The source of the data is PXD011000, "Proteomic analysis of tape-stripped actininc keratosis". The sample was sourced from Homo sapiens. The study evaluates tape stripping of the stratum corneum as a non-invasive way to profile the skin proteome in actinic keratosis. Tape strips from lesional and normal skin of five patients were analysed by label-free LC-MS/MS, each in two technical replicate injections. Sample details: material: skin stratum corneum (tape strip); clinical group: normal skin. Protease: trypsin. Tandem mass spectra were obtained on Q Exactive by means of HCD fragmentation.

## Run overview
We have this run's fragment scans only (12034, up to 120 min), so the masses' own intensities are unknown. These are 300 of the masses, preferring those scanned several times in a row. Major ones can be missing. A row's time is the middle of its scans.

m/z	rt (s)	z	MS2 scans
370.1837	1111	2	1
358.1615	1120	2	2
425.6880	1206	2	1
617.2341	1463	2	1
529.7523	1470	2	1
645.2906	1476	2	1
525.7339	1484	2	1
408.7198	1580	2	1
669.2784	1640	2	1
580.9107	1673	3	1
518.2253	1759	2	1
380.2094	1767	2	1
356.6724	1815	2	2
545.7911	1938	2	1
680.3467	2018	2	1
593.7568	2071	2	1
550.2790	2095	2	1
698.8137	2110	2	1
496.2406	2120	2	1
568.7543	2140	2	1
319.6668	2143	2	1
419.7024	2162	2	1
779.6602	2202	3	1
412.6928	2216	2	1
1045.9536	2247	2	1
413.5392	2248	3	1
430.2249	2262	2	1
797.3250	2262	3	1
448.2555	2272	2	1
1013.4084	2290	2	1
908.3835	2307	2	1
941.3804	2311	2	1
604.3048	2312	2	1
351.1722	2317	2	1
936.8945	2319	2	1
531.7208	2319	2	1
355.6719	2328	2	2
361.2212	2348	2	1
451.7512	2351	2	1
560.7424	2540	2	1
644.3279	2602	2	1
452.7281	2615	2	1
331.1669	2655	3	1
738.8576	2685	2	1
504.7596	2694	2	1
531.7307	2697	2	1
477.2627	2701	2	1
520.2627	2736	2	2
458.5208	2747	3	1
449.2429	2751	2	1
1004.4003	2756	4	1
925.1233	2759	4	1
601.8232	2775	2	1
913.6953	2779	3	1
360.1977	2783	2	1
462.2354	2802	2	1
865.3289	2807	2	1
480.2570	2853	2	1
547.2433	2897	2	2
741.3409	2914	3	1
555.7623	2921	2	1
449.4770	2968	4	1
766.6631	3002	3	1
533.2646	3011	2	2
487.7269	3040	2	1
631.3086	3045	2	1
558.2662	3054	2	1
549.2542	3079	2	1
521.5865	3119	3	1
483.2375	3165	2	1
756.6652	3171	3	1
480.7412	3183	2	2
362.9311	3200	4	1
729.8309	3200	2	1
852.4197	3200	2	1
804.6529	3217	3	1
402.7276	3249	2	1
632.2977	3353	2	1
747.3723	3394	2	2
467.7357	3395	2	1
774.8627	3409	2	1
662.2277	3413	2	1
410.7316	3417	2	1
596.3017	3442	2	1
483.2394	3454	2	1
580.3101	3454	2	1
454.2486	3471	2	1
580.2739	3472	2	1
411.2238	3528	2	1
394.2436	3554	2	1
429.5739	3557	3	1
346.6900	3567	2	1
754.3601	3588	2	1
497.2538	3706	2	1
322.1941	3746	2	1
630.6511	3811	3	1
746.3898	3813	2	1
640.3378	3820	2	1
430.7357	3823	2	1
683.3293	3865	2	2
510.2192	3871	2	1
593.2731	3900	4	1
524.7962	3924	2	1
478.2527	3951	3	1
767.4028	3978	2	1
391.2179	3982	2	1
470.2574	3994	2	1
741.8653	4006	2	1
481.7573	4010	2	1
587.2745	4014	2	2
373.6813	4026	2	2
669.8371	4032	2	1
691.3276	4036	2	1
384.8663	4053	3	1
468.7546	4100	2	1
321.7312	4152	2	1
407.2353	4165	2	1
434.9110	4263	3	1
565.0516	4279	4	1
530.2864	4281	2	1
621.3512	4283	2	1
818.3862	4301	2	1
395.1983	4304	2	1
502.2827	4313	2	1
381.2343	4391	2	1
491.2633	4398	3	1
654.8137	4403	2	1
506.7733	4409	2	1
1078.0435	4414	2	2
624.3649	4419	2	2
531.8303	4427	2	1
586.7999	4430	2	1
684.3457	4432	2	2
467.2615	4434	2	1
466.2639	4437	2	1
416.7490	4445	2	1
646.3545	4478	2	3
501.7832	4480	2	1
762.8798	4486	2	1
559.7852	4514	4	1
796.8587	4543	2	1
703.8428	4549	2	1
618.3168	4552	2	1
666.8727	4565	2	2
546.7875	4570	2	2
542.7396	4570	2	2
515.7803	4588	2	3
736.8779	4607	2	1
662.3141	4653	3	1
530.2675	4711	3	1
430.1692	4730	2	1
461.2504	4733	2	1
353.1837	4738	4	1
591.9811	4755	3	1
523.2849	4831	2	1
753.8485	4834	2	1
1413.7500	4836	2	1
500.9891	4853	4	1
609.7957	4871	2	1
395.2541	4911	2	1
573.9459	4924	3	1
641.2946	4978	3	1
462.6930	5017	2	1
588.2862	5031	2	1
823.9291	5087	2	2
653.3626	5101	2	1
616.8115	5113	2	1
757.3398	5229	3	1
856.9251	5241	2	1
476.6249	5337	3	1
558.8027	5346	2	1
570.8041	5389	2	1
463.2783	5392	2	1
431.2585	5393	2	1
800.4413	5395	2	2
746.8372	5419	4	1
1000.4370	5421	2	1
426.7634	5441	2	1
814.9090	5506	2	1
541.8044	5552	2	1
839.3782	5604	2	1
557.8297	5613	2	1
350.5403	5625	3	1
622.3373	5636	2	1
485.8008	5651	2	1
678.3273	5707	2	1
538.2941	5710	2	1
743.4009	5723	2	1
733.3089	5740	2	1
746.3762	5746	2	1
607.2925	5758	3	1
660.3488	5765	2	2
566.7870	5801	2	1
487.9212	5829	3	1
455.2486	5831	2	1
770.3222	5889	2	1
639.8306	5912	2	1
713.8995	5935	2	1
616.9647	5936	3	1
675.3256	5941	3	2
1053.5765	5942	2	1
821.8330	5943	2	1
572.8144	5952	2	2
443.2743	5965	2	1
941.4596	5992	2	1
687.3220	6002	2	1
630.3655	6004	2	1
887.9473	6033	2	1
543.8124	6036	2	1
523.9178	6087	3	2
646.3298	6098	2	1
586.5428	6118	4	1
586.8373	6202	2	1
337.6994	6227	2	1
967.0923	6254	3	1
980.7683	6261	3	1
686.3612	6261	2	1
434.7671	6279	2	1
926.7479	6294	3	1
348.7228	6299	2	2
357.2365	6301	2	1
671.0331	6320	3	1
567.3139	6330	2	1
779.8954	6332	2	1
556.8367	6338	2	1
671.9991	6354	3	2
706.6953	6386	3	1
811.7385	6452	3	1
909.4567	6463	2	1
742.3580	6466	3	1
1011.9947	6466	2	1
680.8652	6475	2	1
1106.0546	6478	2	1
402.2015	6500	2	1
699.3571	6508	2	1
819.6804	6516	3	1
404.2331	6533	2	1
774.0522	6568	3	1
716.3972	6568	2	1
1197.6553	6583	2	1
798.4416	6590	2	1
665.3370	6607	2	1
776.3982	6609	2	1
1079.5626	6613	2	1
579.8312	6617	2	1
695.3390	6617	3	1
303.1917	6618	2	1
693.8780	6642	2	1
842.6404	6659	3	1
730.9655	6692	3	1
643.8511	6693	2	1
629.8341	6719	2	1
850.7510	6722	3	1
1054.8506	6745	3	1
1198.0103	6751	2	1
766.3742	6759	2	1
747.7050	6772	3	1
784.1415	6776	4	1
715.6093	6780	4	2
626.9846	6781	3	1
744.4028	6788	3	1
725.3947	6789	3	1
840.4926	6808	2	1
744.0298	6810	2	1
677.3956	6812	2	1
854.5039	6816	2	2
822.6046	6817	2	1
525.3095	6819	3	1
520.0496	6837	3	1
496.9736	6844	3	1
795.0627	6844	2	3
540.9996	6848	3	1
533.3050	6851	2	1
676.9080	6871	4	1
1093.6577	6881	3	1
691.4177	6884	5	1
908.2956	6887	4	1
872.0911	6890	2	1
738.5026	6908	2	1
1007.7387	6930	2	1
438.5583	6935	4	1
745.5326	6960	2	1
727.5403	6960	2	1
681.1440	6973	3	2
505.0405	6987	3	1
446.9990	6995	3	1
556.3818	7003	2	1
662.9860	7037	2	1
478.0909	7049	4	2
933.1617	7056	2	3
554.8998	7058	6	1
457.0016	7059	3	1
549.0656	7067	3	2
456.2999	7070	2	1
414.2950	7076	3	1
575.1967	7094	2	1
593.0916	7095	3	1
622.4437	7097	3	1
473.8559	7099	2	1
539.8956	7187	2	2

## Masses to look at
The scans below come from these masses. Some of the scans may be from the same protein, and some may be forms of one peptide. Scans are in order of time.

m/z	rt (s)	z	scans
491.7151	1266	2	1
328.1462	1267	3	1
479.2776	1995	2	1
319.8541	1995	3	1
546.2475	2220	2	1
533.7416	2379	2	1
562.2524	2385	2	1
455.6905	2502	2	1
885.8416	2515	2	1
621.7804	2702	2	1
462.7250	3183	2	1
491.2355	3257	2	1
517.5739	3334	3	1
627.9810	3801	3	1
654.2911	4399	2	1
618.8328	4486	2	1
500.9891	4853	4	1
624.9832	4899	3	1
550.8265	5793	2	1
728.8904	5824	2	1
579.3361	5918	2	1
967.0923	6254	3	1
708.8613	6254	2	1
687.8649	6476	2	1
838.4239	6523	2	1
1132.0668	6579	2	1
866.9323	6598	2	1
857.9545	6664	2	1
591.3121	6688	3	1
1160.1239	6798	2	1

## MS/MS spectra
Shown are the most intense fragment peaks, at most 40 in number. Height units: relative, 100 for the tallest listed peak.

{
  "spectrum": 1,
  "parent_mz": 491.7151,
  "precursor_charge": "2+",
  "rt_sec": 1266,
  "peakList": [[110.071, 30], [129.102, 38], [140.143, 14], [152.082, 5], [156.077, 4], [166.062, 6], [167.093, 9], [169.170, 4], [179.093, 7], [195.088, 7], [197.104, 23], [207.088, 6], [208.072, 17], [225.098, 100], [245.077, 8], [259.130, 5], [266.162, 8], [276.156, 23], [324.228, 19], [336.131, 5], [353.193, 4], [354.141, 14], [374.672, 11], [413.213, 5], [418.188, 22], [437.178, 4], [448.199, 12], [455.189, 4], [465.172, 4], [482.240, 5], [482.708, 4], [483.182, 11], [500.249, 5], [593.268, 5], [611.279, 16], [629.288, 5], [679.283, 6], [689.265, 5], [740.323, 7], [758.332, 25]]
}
Candidates, best first:
- SHEESHKE	99%
Peak labels: immonium H at 110.071, a2 at 197.104, b2-H2O at 207.088, b2 at 225.098, y2-NH3 at 259.130, internal-HK at 266.162, y2 at 276.156, b3-H2O at 336.131, internal-SHK at 353.193, b3 at 354.141, y3 at 413.213, b7++ at 418.188, y7++ at 448.199, a4 at 455.189, b4-H2O at 465.172, y4-H2O at 482.240, precursor-H2O++ at 482.708, b4 at 483.182, y4 at 500.249, y5-H2O at 611.279, y5 at 629.288, b6-H2O at 689.265, y6-H2O at 740.323, y6 at 758.332

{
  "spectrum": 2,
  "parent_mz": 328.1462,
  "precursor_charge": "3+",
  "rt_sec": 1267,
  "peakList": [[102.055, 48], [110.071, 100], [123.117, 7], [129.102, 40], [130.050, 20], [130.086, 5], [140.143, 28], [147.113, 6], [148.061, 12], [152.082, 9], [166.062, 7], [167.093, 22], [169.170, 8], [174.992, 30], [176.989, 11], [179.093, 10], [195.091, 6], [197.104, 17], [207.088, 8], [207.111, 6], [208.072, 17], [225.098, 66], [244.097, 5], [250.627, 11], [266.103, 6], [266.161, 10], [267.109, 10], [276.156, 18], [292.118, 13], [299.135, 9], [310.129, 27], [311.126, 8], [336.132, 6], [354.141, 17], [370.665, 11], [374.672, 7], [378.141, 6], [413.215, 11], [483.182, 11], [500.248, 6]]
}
The same neutral mass as scan 1, at another charge and at about the same time. Recurring here: that scan's b2, b3, b4, y2, y3 and y4.
Candidates, best first:
- SHEESHKE	99%
Peak labels: immonium E at 102.055, immonium H at 110.071, y1-H2O at 130.050, y1 at 148.061, a2 at 197.104, b2-H2O at 207.088, y3++ at 207.111, b2 at 225.098, y4++ at 250.627, internal-HK at 266.161, internal-HE at 267.109, y2 at 276.156, y7+++ at 299.135, b3-H2O at 336.132, b3 at 354.141, y6-H2O++ at 370.665, y3 at 413.215, b4 at 483.182, y4 at 500.248

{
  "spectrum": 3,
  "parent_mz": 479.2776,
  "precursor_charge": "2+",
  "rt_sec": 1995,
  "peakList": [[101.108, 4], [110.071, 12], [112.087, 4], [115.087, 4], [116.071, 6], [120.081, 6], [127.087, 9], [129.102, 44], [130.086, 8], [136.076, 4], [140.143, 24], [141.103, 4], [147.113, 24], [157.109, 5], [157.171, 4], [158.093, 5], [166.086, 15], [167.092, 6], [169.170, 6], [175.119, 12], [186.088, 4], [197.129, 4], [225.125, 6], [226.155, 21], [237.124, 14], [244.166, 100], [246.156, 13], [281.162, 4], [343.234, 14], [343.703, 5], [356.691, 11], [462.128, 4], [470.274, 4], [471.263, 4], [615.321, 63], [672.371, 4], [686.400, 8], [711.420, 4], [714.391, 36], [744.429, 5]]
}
Candidates, best first:
- [Carbamidomethyl]-RKGTDVPK	80%
Peak labels: immonium K at 101.108, immonium R-NH3 at 112.087, y1-H2O at 129.102, y1-NH3 at 130.086, y1 at 147.113, internal-VP at 197.129, y2-H2O at 226.155, y2 at 244.166, y3 at 343.234, precursor-H2O++ at 470.274, b5 at 615.321, a6 at 686.400, b6 at 714.391, y7 at 744.429

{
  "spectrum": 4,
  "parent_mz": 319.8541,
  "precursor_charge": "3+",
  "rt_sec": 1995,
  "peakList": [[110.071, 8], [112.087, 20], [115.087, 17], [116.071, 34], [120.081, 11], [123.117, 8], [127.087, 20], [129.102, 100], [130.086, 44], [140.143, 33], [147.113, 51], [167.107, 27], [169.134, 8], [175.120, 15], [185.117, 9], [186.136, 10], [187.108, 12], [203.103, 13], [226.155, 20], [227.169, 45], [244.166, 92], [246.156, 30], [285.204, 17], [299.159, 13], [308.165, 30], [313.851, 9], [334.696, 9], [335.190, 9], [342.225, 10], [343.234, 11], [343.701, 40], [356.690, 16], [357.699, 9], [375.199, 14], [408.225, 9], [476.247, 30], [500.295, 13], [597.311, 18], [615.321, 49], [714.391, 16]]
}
Candidates, best first:
- [Carbamidomethyl]-RKGTDVPK	65%
Peak labels: immonium R-NH3 at 112.087, y1-H2O at 129.102, y1-NH3 at 130.086, y1 at 147.113, a1 at 186.136, y5+++ at 187.108, y2-H2O at 226.155, y2 at 244.166, b5-H2O++ at 299.159, b5++ at 308.165, precursor-H2O+++ at 313.851, b2 at 342.225, y3 at 343.234, b6++ at 357.699, b4 at 500.295, b5-H2O at 597.311, b5 at 615.321, b6 at 714.391

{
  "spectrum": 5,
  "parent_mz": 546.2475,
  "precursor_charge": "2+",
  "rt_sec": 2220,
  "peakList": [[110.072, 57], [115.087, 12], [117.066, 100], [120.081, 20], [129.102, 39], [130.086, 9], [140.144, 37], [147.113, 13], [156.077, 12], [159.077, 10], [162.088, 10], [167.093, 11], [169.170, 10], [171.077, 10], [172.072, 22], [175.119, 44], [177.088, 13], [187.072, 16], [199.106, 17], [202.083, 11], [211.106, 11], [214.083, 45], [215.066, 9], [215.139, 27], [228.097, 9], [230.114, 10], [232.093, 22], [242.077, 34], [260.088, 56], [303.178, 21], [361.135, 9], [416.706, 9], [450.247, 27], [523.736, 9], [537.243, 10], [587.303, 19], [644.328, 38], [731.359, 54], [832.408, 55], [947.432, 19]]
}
Candidates, best first:
- [Carbamidomethyl]-SDTSGHFQR	85%
Peak labels: immonium H at 110.072, a1 at 117.066, immonium F at 120.081, y1 at 175.119, a2 at 232.093, b2-H2O at 242.077, b2 at 260.088, y2 at 303.178, b3 at 361.135, y7++ at 416.706, y3 at 450.247, precursor-H2O++ at 537.243, y4 at 587.303, y5 at 644.328, y6 at 731.359, y7 at 832.408, y8 at 947.432

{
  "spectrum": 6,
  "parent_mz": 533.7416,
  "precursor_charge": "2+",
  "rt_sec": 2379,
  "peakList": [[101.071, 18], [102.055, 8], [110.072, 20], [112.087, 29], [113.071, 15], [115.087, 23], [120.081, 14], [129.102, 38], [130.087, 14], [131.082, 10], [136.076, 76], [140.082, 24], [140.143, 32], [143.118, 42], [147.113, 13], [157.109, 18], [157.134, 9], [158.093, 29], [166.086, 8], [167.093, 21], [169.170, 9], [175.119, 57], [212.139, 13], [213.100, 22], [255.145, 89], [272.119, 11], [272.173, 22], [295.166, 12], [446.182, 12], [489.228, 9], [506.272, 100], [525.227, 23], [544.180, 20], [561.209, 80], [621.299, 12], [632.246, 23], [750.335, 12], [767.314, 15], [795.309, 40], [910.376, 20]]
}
Candidates, best first:
- RC[Carbamidomethyl]EDAYPR	99%
Peak labels: immonium E at 102.055, immonium R-NH3 at 112.087, immonium Y at 136.076, y1-H2O at 157.109, y1-NH3 at 158.093, y1 at 175.119, y2-NH3 at 255.145, y2 at 272.173, b3 at 446.182, y4 at 506.272, precursor-NH3++ at 525.227, b4-NH3 at 544.180, b4 at 561.209, y5 at 621.299, b5 at 632.246, y6 at 750.335, a6 at 767.314, b6 at 795.309, y7 at 910.376

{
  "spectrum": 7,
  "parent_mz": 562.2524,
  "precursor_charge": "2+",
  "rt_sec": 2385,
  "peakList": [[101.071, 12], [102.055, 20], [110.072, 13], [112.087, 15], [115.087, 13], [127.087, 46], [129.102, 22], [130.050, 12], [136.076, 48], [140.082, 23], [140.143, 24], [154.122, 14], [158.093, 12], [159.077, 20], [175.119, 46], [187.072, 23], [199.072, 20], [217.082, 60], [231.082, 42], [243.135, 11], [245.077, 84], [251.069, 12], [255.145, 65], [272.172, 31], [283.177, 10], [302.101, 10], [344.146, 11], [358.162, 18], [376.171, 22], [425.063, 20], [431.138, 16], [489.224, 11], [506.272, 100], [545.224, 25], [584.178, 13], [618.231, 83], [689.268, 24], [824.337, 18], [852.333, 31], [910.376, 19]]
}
Compared with scan 6, this peptide measures about 57.02 Da heavier. Recurring here: that scan's y1, y2, y4 and y7. Moved by the same mass: that scan's b4 to 618.231, b5 to 689.268, b6 to 852.333.
Candidates, best first:
- [Carbamidomethyl]-RC[Carbamidomethyl]EDAYPR	75%
Peak labels: immonium E at 102.055, immonium R-NH3 at 112.087, immonium Y at 136.076, y1-NH3 at 158.093, internal-DA-CO at 159.077, y1 at 175.119, internal-DA at 187.072, internal-ED-CO at 217.082, internal-ED at 245.077, y2-NH3 at 255.145, y2 at 272.172, y4 at 506.272, b4 at 618.231, b5 at 689.268, a6 at 824.337, b6 at 852.333, y7 at 910.376

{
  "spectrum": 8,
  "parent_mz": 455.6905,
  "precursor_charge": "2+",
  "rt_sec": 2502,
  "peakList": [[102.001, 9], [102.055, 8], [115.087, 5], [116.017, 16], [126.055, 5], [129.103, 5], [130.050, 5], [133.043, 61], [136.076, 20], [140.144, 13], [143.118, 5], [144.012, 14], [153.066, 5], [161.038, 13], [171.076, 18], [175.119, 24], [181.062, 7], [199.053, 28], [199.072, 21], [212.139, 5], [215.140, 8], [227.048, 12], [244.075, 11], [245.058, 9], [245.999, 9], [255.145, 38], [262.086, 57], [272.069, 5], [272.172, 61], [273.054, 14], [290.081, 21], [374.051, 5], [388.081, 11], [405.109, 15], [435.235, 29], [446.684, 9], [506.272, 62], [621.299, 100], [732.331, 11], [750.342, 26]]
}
Against scan 6, the neutral mass is about 156.10 Da lighter. Recurring here: scan 6's y1, y2, y4, y5 and y6. Shifted by that mass: that scan's b3 to 290.081 (b2 here), b4 to 405.109 (b3 here).
Candidates, best first:
- C[Carbamidomethyl]EDAYPR	99%
Peak labels: immonium E at 102.055, a1 at 133.043, immonium Y at 136.076, y1 at 175.119, y2-NH3 at 255.145, a2 at 262.086, b2-H2O at 272.069, y2 at 272.172, b2 at 290.081, b3 at 405.109, y3 at 435.235, precursor-H2O++ at 446.684, y4 at 506.272, y5 at 621.299, y6-H2O at 732.331, y6 at 750.342

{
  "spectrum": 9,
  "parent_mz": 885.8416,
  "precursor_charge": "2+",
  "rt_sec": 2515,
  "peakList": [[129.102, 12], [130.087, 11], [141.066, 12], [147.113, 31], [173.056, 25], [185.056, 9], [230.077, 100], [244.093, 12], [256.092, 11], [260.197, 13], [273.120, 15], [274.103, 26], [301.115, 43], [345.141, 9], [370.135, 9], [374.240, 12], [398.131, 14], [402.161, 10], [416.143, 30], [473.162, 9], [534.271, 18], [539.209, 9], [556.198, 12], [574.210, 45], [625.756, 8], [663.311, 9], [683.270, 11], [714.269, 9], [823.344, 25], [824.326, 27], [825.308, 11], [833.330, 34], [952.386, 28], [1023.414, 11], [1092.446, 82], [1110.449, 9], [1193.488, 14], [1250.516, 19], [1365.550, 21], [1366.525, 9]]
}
Candidates, best first: no peptide assigned

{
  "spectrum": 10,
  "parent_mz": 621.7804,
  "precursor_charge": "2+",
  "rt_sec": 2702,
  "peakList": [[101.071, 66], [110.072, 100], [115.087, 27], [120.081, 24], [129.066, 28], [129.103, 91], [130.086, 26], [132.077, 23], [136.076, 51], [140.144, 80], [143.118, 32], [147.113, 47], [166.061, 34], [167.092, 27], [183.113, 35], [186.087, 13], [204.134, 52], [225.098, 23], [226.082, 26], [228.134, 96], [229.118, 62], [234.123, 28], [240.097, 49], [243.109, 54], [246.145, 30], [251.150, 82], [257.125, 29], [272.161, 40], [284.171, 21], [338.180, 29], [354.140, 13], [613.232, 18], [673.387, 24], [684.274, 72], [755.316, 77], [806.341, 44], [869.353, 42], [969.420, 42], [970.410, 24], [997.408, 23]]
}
Candidates, best first:
- IHSDC[Carbamidomethyl]AANQQV	99%
Peak labels: immonium Q at 101.071, immonium H at 110.072, y2-H2O at 228.134, y2-NH3 at 229.118, y2 at 246.145, b2 at 251.150, internal-AAN at 257.125, b3 at 338.180, b5 at 613.232, b6 at 684.274, b7 at 755.316, b8 at 869.353, a9 at 969.420, b9 at 997.408

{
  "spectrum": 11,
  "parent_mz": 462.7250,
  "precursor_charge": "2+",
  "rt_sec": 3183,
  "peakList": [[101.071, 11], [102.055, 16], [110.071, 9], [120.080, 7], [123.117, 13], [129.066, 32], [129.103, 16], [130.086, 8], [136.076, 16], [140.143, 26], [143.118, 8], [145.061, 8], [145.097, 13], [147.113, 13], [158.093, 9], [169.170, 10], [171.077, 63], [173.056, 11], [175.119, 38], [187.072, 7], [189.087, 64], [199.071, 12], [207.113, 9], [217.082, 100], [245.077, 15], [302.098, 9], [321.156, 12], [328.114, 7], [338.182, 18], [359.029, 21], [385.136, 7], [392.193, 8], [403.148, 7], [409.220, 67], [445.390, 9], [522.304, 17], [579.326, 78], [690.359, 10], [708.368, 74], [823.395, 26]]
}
Candidates, best first:
- TDEGIAYR	99%
Peak labels: immonium E at 102.055, immonium Y at 136.076, y1-NH3 at 158.093, y1 at 175.119, internal-EG at 187.072, a2 at 189.087, b2-H2O at 199.071, b2 at 217.082, internal-DE at 245.077, internal-DEG at 302.098, y2-NH3 at 321.156, b3-H2O at 328.114, y2 at 338.182, b4-H2O at 385.136, y3-NH3 at 392.193, b4 at 403.148, y3 at 409.220, y4 at 522.304, y5 at 579.326, y6-H2O at 690.359, y6 at 708.368, y7 at 823.395

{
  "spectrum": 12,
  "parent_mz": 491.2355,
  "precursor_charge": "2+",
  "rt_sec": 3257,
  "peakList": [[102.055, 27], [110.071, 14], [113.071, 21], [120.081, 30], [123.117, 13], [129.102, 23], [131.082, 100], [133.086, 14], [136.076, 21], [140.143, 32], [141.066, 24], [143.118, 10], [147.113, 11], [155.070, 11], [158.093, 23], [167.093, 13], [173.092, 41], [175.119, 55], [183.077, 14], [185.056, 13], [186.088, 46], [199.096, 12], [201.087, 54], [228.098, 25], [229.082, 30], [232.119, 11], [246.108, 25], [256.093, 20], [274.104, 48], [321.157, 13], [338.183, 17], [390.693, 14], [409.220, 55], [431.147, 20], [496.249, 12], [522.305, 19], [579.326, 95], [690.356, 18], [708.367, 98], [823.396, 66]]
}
Compared with scan 11, the neutral mass is about 57.02 Da heavier. The peaks in common include that scan's y1, y2, y3, y4, y5, y6 and y7. Moved by the same mass: scan 11's b2 to 274.104.
Candidates, best first:
- [Carbamidomethyl]-TDEGIAYR	90%
Peak labels: immonium E at 102.055, a1 at 131.082, immonium Y at 136.076, y1-NH3 at 158.093, y1 at 175.119, a2 at 246.108, b2-H2O at 256.093, b2 at 274.104, y2-NH3 at 321.157, y2 at 338.183, y3 at 409.220, y4 at 522.305, y5 at 579.326, y6-H2O at 690.356, y6 at 708.367, y7 at 823.396

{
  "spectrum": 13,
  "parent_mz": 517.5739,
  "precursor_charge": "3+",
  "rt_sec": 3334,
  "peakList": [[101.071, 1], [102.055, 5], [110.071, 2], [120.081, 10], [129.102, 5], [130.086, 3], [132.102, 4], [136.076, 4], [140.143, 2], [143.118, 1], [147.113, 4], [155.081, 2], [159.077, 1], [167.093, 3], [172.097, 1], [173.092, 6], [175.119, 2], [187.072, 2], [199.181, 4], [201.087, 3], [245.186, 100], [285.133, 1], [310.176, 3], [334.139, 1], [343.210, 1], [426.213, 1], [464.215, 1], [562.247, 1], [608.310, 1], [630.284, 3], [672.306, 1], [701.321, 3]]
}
Candidates, best first:
- AEFHH[Carbamidomethyl]SIM[Oxidation]SQYK	15%
- AEFH[Carbamidomethyl]HSIM[Oxidation]SQYK	15%
Peak labels, taking the likeliest candidate: immonium Q at 101.071, immonium E at 102.055, immonium H at 110.071, immonium F at 120.081, y1-H2O at 129.102, y1-NH3 at 130.086, immonium Y at 136.076, y1 at 147.113, a2 at 173.092, b2 at 201.087, y2 at 310.176, y5 at 672.306

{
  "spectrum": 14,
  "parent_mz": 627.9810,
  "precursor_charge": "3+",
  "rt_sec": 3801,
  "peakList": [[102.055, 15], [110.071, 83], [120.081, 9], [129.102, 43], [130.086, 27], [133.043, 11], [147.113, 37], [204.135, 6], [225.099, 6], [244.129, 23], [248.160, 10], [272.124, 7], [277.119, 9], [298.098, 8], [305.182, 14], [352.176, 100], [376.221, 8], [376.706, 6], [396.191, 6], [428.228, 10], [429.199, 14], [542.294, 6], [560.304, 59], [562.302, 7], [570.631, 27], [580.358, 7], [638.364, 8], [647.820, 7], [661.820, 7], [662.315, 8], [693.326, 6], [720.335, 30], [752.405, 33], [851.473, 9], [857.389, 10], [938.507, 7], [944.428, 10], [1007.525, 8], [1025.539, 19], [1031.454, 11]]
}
Candidates, best first:
- [Carbamidomethyl]-DVRPINVSSHC[Carbamidomethyl]PSAGTK	70%
Peak labels: immonium H at 110.071, y1-H2O at 129.102, y1-NH3 at 130.086, immonium C(cam) at 133.043, y1 at 147.113, internal-SH at 225.099, a2 at 244.129, y2 at 248.160, b2 at 272.124, internal-HC[Carbamidomethyl] at 298.098, y3 at 305.182, y4 at 376.221, b6++ at 376.706, b3 at 428.228, y8++ at 429.199, y6-H2O at 542.294, y6 at 560.304, y16+++ at 570.631, b5 at 638.364, b11++ at 661.820, y7 at 720.335, b6 at 752.405, b7 at 851.473, y8 at 857.389, b8 at 938.507, y9 at 944.428, b9-H2O at 1007.525, b9 at 1025.539, y10 at 1031.454

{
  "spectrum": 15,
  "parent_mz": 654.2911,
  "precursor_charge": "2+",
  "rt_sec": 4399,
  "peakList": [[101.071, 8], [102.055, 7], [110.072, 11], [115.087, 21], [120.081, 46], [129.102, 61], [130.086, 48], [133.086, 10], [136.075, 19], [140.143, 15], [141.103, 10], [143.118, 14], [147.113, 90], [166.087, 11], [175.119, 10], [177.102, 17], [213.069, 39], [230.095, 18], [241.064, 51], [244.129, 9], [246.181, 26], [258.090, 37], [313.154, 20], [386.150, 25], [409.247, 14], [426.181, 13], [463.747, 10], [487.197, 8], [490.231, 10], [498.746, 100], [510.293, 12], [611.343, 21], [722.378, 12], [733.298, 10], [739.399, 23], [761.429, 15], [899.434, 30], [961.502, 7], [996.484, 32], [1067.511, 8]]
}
Candidates, best first:
- C[Pyro-carbamidomethyl]PAPC[Carbamidomethyl]QTTYVK	75%
Peak labels: immonium Q at 101.071, y1-H2O at 129.102, y1-NH3 at 130.086, immonium Y at 136.075, y1 at 147.113, a2 at 213.069, internal-PC[Carbamidomethyl]-CO at 230.095, b2 at 241.064, y2 at 246.181, internal-PC[Carbamidomethyl] at 258.090, internal-PC[Carbamidomethyl]Q at 386.150, y3 at 409.247, internal-PAPC[Carbamidomethyl] at 426.181, internal-PC[Carbamidomethyl]QT at 487.197, y8-NH3++ at 490.231, y8++ at 498.746, y4 at 510.293, y5 at 611.343, y6-NH3 at 722.378, y6 at 739.399, y7 at 899.434, y8 at 996.484

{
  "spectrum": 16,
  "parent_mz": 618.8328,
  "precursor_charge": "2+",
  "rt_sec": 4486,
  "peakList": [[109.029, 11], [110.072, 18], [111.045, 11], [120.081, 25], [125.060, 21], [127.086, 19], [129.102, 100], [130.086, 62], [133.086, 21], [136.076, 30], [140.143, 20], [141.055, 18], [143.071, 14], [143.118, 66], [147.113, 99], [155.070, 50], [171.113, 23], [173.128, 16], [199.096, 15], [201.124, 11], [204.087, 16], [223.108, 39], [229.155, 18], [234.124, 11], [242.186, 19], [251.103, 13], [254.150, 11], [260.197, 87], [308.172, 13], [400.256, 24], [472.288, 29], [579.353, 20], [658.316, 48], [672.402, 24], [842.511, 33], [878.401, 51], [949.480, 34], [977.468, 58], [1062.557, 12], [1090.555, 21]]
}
Candidates, best first:
- [Carbamidomethyl]-RLSEDYGVLK	25%
- RLSE[Carbamidomethyl]DYGVLK	5%
Peak labels, taking the likeliest candidate: y1-H2O at 129.102, y1-NH3 at 130.086, immonium Y at 136.076, y1 at 147.113, y2-H2O at 242.186, y2 at 260.197, y5 at 579.353, b5 at 658.316, b7 at 878.401, a8 at 949.480, b8 at 977.468, a9 at 1062.557, b9 at 1090.555

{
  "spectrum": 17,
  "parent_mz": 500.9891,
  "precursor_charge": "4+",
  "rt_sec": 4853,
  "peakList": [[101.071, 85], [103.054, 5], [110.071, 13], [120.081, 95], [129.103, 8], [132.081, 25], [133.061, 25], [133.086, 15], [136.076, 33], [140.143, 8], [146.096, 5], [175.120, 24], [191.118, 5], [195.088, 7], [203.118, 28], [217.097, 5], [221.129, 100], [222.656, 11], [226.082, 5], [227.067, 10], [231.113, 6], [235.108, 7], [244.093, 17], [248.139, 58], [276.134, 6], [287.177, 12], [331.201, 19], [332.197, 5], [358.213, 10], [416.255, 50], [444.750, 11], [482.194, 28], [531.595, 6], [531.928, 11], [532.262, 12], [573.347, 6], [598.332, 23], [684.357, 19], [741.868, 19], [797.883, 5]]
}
Candidates, best first:
- [Carbamidomethyl]-AFDQDGDGHITVDELRR	70%
Peak labels: a1 at 101.071, immonium H at 110.071, immonium F at 120.081, y1 at 175.120, internal-GH at 195.088, y3++ at 222.656, internal-DQ at 244.093, a2 at 248.139, b2 at 276.134, y4++ at 287.177, y7++ at 444.750, y4 at 573.347, y10++ at 598.332, y12++ at 684.357, y13++ at 741.868

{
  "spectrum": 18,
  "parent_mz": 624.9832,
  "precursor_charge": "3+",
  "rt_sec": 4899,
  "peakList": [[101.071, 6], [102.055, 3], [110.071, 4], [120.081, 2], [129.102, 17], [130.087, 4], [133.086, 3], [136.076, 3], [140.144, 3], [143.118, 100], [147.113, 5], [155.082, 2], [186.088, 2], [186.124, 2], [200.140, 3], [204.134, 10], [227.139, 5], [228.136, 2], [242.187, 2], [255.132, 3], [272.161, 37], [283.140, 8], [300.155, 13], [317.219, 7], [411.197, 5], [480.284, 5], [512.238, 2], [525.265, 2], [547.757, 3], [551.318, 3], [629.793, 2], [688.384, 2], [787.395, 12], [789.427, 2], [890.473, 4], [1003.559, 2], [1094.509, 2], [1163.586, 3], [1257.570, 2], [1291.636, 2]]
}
Candidates, best first:
- [Carbamidomethyl]-LEPGQQC[Carbamidomethyl]LTTHAYLGK	65%
- LE[Carbamidomethyl]PGQQC[Carbamidomethyl]LTTHAYLGK	10%
Peak labels, taking the likeliest candidate: immonium Q at 101.071, immonium E at 102.055, immonium H at 110.071, y1-H2O at 129.102, y1-NH3 at 130.087, immonium Y at 136.076, a1 at 143.118, y1 at 147.113, internal-PG at 155.082, internal-GQ at 186.088, y2-H2O at 186.124, y2 at 204.134, a2 at 272.161, internal-PGQ at 283.140, b2 at 300.155, y3 at 317.219, internal-PGQQ at 411.197, y4 at 480.284, y14+++ at 525.265, y5 at 551.318, y6 at 688.384, y14++ at 787.395, y7 at 789.427, y8 at 890.473, y9 at 1003.559, y10 at 1163.586, y11 at 1291.636

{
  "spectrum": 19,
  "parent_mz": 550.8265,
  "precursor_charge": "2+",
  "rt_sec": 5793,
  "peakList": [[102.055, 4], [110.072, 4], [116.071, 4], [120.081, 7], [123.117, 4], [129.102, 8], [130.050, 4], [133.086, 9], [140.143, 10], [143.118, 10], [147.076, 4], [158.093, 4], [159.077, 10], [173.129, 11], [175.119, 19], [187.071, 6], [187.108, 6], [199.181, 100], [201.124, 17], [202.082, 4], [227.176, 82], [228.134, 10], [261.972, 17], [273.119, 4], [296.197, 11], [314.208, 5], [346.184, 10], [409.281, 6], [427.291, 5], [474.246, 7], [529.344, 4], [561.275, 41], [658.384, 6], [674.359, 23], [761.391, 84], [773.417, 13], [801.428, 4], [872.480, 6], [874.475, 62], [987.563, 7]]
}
Candidates, best first:
- LLISLSQGNR	99%
Peak labels: y1-NH3 at 158.093, internal-IS-CO at 173.129, y1 at 175.119, a2 at 199.181, internal-IS at 201.124, b2 at 227.176, internal-SQG at 273.119, internal-LIS-H2O at 296.197, internal-LIS at 314.208, y3 at 346.184, b4-H2O at 409.281, b4 at 427.291, y4 at 474.246, y5 at 561.275, y6 at 674.359, y7 at 761.391, y8 at 874.475, y9 at 987.563

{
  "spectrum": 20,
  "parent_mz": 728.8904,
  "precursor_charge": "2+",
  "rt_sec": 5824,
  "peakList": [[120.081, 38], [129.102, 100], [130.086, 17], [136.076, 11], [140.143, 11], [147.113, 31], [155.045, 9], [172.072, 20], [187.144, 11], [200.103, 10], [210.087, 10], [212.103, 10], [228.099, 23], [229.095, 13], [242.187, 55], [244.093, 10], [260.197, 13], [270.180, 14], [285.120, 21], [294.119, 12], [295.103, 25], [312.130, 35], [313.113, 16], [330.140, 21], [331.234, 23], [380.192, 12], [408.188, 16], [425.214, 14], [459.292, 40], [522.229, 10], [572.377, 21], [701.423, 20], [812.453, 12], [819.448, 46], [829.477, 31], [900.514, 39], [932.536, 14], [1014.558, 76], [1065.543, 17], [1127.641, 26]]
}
Candidates, best first:
- GNGTINAQELGAALK	99%
Peak labels: y1-H2O at 129.102, y1-NH3 at 130.086, y1 at 147.113, b2-NH3 at 155.045, b2 at 172.072, internal-AQ at 200.103, b3 at 229.095, y2-H2O at 242.187, y2 at 260.197, b4-H2O at 312.130, b4-NH3 at 313.113, b4 at 330.140, y3 at 331.234, b5-H2O at 425.214, y5 at 459.292, y6 at 572.377, y7 at 701.423, y8-NH3 at 812.453, y8 at 829.477, y9 at 900.514, y10 at 1014.558, y11 at 1127.641

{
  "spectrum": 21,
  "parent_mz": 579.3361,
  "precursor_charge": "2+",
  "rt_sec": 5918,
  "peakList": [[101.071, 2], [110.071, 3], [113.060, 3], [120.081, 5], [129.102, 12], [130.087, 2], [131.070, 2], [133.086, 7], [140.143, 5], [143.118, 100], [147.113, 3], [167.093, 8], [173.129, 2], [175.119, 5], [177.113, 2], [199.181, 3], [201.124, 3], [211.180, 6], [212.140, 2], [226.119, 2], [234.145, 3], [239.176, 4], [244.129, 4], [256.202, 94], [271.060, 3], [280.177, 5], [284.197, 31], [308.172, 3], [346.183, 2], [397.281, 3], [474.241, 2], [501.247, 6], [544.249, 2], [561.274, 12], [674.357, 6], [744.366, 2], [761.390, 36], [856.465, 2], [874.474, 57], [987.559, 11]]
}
Compared with scan 19, this peptide measures about 57.02 Da heavier. Shared peaks include scan 19's y1, y3, y4, y5, y6, y7, y8 and y9. Moved by the same mass: that scan's b2 to 284.197.
Candidates, best first:
- [Carbamidomethyl]-LLISLSQGNR	85%
Peak labels: immonium Q at 101.071, a1 at 143.118, internal-IS-CO at 173.129, y1 at 175.119, internal-IS at 201.124, a2 at 256.202, b2 at 284.197, y3 at 346.183, b3 at 397.281, y4 at 474.241, y5-NH3 at 544.249, y5 at 561.274, y6 at 674.357, y7-NH3 at 744.366, y7 at 761.390, y8-H2O at 856.465, y8 at 874.474, y9 at 987.559

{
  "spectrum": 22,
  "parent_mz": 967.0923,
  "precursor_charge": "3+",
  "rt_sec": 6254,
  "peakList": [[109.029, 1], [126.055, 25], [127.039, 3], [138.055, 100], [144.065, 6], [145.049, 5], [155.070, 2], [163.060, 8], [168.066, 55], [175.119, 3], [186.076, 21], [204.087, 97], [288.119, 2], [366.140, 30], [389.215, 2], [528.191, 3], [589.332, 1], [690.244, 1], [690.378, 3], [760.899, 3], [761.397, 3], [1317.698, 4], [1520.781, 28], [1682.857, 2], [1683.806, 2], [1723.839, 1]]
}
Candidates, best first:
- TGEIN[Glycan:HexNAc3Hex6]ITSIVDR	90%
Peak labels: ox HexNAc fragment at 138.055, ox HexNAc fragment at 144.065, ox HexNAc-2H2O at 168.066, y1 at 175.119, ox HexNAc-H2O at 186.076, ox HexNAc at 204.087, b3 at 288.119, ox HexHexNAc at 366.140, y3 at 389.215, ox Hex2HexNAc at 528.191, y5 at 589.332, y6 at 690.378, Y1++ at 760.899, Y1++ isotope at 761.397, Y0 at 1317.698, Y1 at 1520.781

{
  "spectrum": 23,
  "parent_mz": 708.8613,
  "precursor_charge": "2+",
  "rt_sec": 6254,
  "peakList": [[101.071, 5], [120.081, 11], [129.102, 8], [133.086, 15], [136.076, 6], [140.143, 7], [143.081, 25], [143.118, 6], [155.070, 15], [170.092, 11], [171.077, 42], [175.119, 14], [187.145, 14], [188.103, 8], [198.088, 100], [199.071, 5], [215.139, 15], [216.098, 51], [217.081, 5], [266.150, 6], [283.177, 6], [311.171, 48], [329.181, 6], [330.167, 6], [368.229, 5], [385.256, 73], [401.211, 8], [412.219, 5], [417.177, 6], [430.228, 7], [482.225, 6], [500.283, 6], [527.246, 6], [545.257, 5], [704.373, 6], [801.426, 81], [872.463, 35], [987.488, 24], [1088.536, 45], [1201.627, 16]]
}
Candidates, best first:
- [Carbamidomethyl]-GTITDAPGFDPLR	70%
Peak labels: immonium F at 120.081, y1 at 175.119, internal-TI-CO at 187.145, a2 at 188.103, b2-H2O at 198.088, internal-TD-H2O at 199.071, internal-TI at 215.139, b2 at 216.098, internal-TD at 217.081, b3-H2O at 311.171, b3 at 329.181, internal-ITD at 330.167, y3-NH3 at 368.229, y3 at 385.256, b4-H2O at 412.219, internal-PGFD at 417.177, b4 at 430.228, y4 at 500.283, b5-H2O at 527.246, b5 at 545.257, y6 at 704.373, y7 at 801.426, y8 at 872.463, y9 at 987.488, y10 at 1088.536, y11 at 1201.627

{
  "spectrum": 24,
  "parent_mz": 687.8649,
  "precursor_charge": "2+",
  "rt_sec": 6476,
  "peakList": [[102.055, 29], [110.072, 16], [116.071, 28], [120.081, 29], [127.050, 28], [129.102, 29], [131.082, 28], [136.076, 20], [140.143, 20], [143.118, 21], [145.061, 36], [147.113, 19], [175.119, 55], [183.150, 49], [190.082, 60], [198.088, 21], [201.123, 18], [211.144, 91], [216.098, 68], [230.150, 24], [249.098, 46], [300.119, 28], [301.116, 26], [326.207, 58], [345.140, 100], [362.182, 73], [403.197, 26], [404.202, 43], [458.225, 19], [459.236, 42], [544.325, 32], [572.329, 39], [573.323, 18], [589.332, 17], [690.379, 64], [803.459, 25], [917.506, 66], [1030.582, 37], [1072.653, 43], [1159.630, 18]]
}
Candidates, best first:
- [Carbamidomethyl]-TGEINITSIVDR	70%
Peak labels: immonium E at 102.055, a1 at 131.082, y1 at 175.119, b2-H2O at 198.088, b2 at 216.098, b3 at 345.140, b4 at 458.225, y5 at 589.332, y6 at 690.379, y7 at 803.459, y8 at 917.506, y9 at 1030.582, y10 at 1159.630

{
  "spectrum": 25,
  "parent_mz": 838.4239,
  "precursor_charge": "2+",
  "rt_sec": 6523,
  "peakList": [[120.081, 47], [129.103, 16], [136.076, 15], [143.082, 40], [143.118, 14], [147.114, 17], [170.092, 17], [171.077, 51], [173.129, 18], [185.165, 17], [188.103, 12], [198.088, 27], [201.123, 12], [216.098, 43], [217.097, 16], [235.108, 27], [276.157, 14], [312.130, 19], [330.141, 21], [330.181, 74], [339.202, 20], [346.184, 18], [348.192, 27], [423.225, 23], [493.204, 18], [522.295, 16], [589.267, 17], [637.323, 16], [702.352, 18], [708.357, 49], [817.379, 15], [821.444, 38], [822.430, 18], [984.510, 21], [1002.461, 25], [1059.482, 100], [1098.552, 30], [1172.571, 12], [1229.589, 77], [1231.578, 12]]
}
Candidates, best first:
- FSLVGIGGQDLNEGNR	99%
Peak labels: immonium F at 120.081, internal-SL-CO at 173.129, internal-SL at 201.123, b2-H2O at 217.097, b2 at 235.108, b3-H2O at 330.181, y3 at 346.184, b3 at 348.192, y5 at 589.267, y6 at 702.352, y7 at 817.379, y9 at 1002.461, y10 at 1059.482, y11 at 1172.571, y12 at 1229.589

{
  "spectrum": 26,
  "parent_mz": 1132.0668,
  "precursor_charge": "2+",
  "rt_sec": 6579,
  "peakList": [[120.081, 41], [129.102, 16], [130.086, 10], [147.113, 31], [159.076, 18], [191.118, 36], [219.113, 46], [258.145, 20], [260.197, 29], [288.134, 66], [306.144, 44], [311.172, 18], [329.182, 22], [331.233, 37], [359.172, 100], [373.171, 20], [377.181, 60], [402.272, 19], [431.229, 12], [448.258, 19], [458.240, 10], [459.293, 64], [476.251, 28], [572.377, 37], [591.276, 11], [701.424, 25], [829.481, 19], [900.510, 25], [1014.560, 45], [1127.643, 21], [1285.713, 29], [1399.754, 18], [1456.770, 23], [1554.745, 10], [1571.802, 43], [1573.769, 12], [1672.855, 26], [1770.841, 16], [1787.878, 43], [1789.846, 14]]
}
Against scan 20, the neutral mass is about 806.35 Da heavier. Recurring here: that scan's y3, y5, y6, y7, y8, y9, y10 and y11.
Candidates, best first:
- AFSAVDTDGNGTINAQELGAALK	99%
Peak labels: immonium F at 120.081, y1-H2O at 129.102, y1-NH3 at 130.086, y1 at 147.113, internal-SA at 159.076, a2 at 191.118, b2 at 219.113, internal-SAV at 258.145, y2 at 260.197, b3-H2O at 288.134, b3 at 306.144, internal-TIN-H2O at 311.172, internal-TIN at 329.182, y3 at 331.233, b4-H2O at 359.172, internal-SAVD at 373.171, b4 at 377.181, y4 at 402.272, a5 at 448.258, b5-H2O at 458.240, y5 at 459.293, b5 at 476.251, y6 at 572.377, b6 at 591.276, y7 at 701.424, y8 at 829.481, y9 at 900.510, y10 at 1014.560, y11 at 1127.643, y13 at 1285.713, y14 at 1399.754, y15 at 1456.770, y16 at 1571.802, y17 at 1672.855, y18-NH3 at 1770.841, y18 at 1787.878

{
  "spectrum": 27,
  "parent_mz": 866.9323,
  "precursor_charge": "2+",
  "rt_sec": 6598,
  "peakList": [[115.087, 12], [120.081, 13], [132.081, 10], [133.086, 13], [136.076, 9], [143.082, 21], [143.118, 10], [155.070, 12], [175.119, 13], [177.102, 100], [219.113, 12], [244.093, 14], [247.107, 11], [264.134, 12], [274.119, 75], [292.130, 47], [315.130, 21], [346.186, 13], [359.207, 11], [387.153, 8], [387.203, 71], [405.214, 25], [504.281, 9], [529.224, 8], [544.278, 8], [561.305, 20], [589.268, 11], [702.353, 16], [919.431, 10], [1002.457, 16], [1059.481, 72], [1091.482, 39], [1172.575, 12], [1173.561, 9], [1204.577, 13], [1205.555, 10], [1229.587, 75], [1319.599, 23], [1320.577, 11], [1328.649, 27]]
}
Against scan 25, the neutral mass is about 57.02 Da heavier. The peaks in common include scan 25's y3, y5, y6, y9, y10, y11 and y12. Shifted by that mass: scan 25's b2 to 292.130, b3 to 405.214.
Candidates, best first:
- [Carbamidomethyl]-FSLVGIGGQDLNEGNR	70%
Peak labels: immonium F at 120.081, y1 at 175.119, a1 at 177.102, internal-QD at 244.093, a2 at 264.134, b2-H2O at 274.119, b2 at 292.130, y3 at 346.186, b3-H2O at 387.203, b3 at 405.214, b4 at 504.281, b5 at 561.305, y5 at 589.268, y6 at 702.353, y9 at 1002.457, y10 at 1059.481, y11 at 1172.575, y12 at 1229.587, y13 at 1328.649

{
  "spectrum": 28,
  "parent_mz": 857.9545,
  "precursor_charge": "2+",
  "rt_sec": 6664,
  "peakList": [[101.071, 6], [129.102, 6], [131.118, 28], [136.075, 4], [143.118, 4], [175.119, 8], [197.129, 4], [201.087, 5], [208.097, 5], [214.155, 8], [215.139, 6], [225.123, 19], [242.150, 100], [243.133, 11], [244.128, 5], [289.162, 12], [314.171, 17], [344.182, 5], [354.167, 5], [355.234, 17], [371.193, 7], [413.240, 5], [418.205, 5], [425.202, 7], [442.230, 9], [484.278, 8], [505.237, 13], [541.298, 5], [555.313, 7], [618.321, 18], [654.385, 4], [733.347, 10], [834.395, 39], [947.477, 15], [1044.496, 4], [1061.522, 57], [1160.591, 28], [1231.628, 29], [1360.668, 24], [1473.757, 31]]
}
Candidates, best first:
- LQLEAVNITDLSENR	99%
Peak labels: immonium Q at 101.071, y1 at 175.119, internal-IT-H2O at 197.129, internal-EA at 201.087, a2 at 214.155, internal-IT at 215.139, b2-NH3 at 225.123, b2 at 242.150, internal-LE at 243.133, y2 at 289.162, internal-LEA at 314.171, b3 at 355.234, internal-QLE at 371.193, internal-LEAV at 413.240, y3 at 418.205, internal-QLEA at 442.230, b4 at 484.278, y4 at 505.237, b5 at 555.313, y5 at 618.321, b6 at 654.385, y6 at 733.347, y7 at 834.395, y8 at 947.477, y9-NH3 at 1044.496, y9 at 1061.522, y10 at 1160.591, y11 at 1231.628, y12 at 1360.668, y13 at 1473.757

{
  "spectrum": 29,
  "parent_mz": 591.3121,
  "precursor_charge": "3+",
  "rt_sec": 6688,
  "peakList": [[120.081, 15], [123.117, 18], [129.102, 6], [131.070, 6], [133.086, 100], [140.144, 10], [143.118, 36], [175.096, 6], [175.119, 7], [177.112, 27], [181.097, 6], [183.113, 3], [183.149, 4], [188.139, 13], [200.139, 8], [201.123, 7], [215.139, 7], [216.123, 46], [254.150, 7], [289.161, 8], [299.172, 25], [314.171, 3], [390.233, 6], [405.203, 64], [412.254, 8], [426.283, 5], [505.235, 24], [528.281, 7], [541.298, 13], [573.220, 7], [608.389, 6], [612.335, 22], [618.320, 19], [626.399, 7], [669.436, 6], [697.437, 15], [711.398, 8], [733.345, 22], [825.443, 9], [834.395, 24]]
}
Against scan 28, this peptide measures about 57.02 Da heavier. Shared peaks include scan 28's y1, y2, y4, y5, y6 and y7. Shifted by that mass: that scan's b2 to 299.172, b3 to 412.254, b4 to 541.298, b5 to 612.335, b6 to 711.398.
Candidates, best first:
- [Carbamidomethyl]-LQLEAVNITDLSENR	75%
Peak labels: a1 at 143.118, y1 at 175.119, y2 at 289.161, b2 at 299.172, internal-LEA at 314.171, b3 at 412.254, y4 at 505.235, b4 at 541.298, b5 at 612.335, y5 at 618.320, b6 at 711.398, y6 at 733.345, b7 at 825.443, y7 at 834.395

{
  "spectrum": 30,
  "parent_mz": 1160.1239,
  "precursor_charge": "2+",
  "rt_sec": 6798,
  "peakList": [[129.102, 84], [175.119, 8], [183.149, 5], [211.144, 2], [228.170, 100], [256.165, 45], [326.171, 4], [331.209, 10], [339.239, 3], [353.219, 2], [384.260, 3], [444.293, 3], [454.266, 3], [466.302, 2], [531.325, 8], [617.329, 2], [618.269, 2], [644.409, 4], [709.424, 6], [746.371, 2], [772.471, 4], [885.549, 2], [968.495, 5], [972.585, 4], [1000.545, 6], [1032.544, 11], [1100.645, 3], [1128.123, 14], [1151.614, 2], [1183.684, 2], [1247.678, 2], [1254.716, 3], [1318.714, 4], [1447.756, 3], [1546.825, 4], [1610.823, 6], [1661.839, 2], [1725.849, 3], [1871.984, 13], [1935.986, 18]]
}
Candidates, best first:
- [Carbamidomethyl]-VVKPLDYEAM[Oxidation]QSLQLSIGVR	70%
Peak labels: a1 at 129.102, y1 at 175.119, internal-PL-CO at 183.149, internal-PL at 211.144, a2 at 228.170, b2 at 256.165, internal-PLD at 326.171, y3 at 331.209, internal-KPL at 339.239, b3 at 384.260, y4 at 444.293, internal-KPLD at 454.266, y5 at 531.325, y6 at 644.409, b6 at 709.424, y7 at 772.471, y8 at 885.549, y17++ at 968.495, y9 at 972.585, y18-CH4SO++ at 1000.545, y18++ at 1032.544, y10 at 1100.645, precursor-CH4SO++ at 1128.123, precursor-NH3++ at 1151.614, y11-CH4SO at 1183.684, y11 at 1247.678, y12-CH4SO at 1254.716, y12 at 1318.714, y13 at 1447.756, y14-CH4SO at 1546.825, y14 at 1610.823, y15-CH4SO at 1661.839, y15 at 1725.849, y17-CH4SO at 1871.984, y17 at 1935.986

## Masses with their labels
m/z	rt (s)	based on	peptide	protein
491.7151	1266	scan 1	SHEESHKE	S100A8
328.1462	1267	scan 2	SHEESHKE	S100A8
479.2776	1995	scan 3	[Carbamidomethyl]-RKGTDVPK (uncertain)	ANXA2 (or a close relative), if the peptide is right
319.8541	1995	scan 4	[Carbamidomethyl]-RKGTDVPK (uncertain)	ANXA2 (or a close relative), if the peptide is right
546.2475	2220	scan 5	[Carbamidomethyl]-SDTSGHFQR	ANXA11
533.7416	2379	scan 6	RC[Carbamidomethyl]EDAYPR	KLK5
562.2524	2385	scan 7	[Carbamidomethyl]-RC[Carbamidomethyl]EDAYPR (uncertain)	KLK5, if the peptide is right
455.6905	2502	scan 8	C[Carbamidomethyl]EDAYPR	KLK5
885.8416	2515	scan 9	not assigned	-
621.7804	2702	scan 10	IHSDC[Carbamidomethyl]AANQQV	DSG1
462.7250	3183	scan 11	TDEGIAYR	PRDX2
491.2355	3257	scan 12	[Carbamidomethyl]-TDEGIAYR	PRDX2
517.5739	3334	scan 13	AEFHH[Carbamidomethyl]SIM[Oxidation]SQYK (only a guess)	DSG1, if the peptide is right
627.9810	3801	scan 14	[Carbamidomethyl]-DVRPINVSSHC[Carbamidomethyl]PSAGTK (uncertain)	KLK5, if the peptide is right
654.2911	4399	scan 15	C[Pyro-carbamidomethyl]PAPC[Carbamidomethyl]QTTYVK (uncertain)	KPLCE, if the peptide is right
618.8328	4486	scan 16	[Carbamidomethyl]-RLSEDYGVLK (only a guess)	PRDX2, if the peptide is right
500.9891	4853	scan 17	[Carbamidomethyl]-AFDQDGDGHITVDELRR (uncertain)	CALML5, if the peptide is right
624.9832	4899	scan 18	[Carbamidomethyl]-LEPGQQC[Carbamidomethyl]LTTHAYLGK (uncertain)	LY6G6C, if the peptide is right
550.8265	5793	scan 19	LLISLSQGNR	ANXA11
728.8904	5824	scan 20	GNGTINAQELGAALK	CALML5
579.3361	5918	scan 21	[Carbamidomethyl]-LLISLSQGNR	ANXA11
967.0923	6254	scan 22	TGEIN[Glycan:HexNAc3Hex6]ITSIVDR	DSG1
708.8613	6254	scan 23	[Carbamidomethyl]-GTITDAPGFDPLR (uncertain)	ANXA11, if the peptide is right
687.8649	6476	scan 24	[Carbamidomethyl]-TGEINITSIVDR (uncertain)	DSG1, if the peptide is right
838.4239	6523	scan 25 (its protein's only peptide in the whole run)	FSLVGIGGQDLNEGNR	LCP1 (rests on one peptide)
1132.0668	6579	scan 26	AFSAVDTDGNGTINAQELGAALK	CALML5
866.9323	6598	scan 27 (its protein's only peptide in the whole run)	[Carbamidomethyl]-FSLVGIGGQDLNEGNR (uncertain)	LCP1, if the peptide is right (rests on one peptide)
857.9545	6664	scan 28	LQLEAVNITDLSENR	IL1RN
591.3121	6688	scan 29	[Carbamidomethyl]-LQLEAVNITDLSENR (uncertain)	IL1RN, if the peptide is right
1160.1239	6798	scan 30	[Carbamidomethyl]-VVKPLDYEAM[Oxidation]QSLQLSIGVR (uncertain)	DSG1, if the peptide is right

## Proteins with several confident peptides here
- Scans 5, 19 and 21: 2 peptides of Annexin A11 (ANXA11, P50995). These scans cover residues 328-346 of its 505 residues. Scan 23 may belong here too.
- Scans 6 and 8: 2 peptides of Kallikrein-5 (KLK5, Q9Y337). These scans cover residues 216-223 of its 293 residues. Scans 7 and 14 may belong here too.
- Scans 10 and 22: 2 peptides of Desmoglein-1 (DSG1, Q02413). These scans cover residues 73-83 and 106-117 of its 1049 residues. Scans 13, 24 and 30 may belong here too.
- Scans 20 and 26: 2 peptides of Calmodulin-like protein 5 (CALML5, Q9NZT1). These scans cover residues 16-38 of its 146 residues. Scan 17 may belong here too.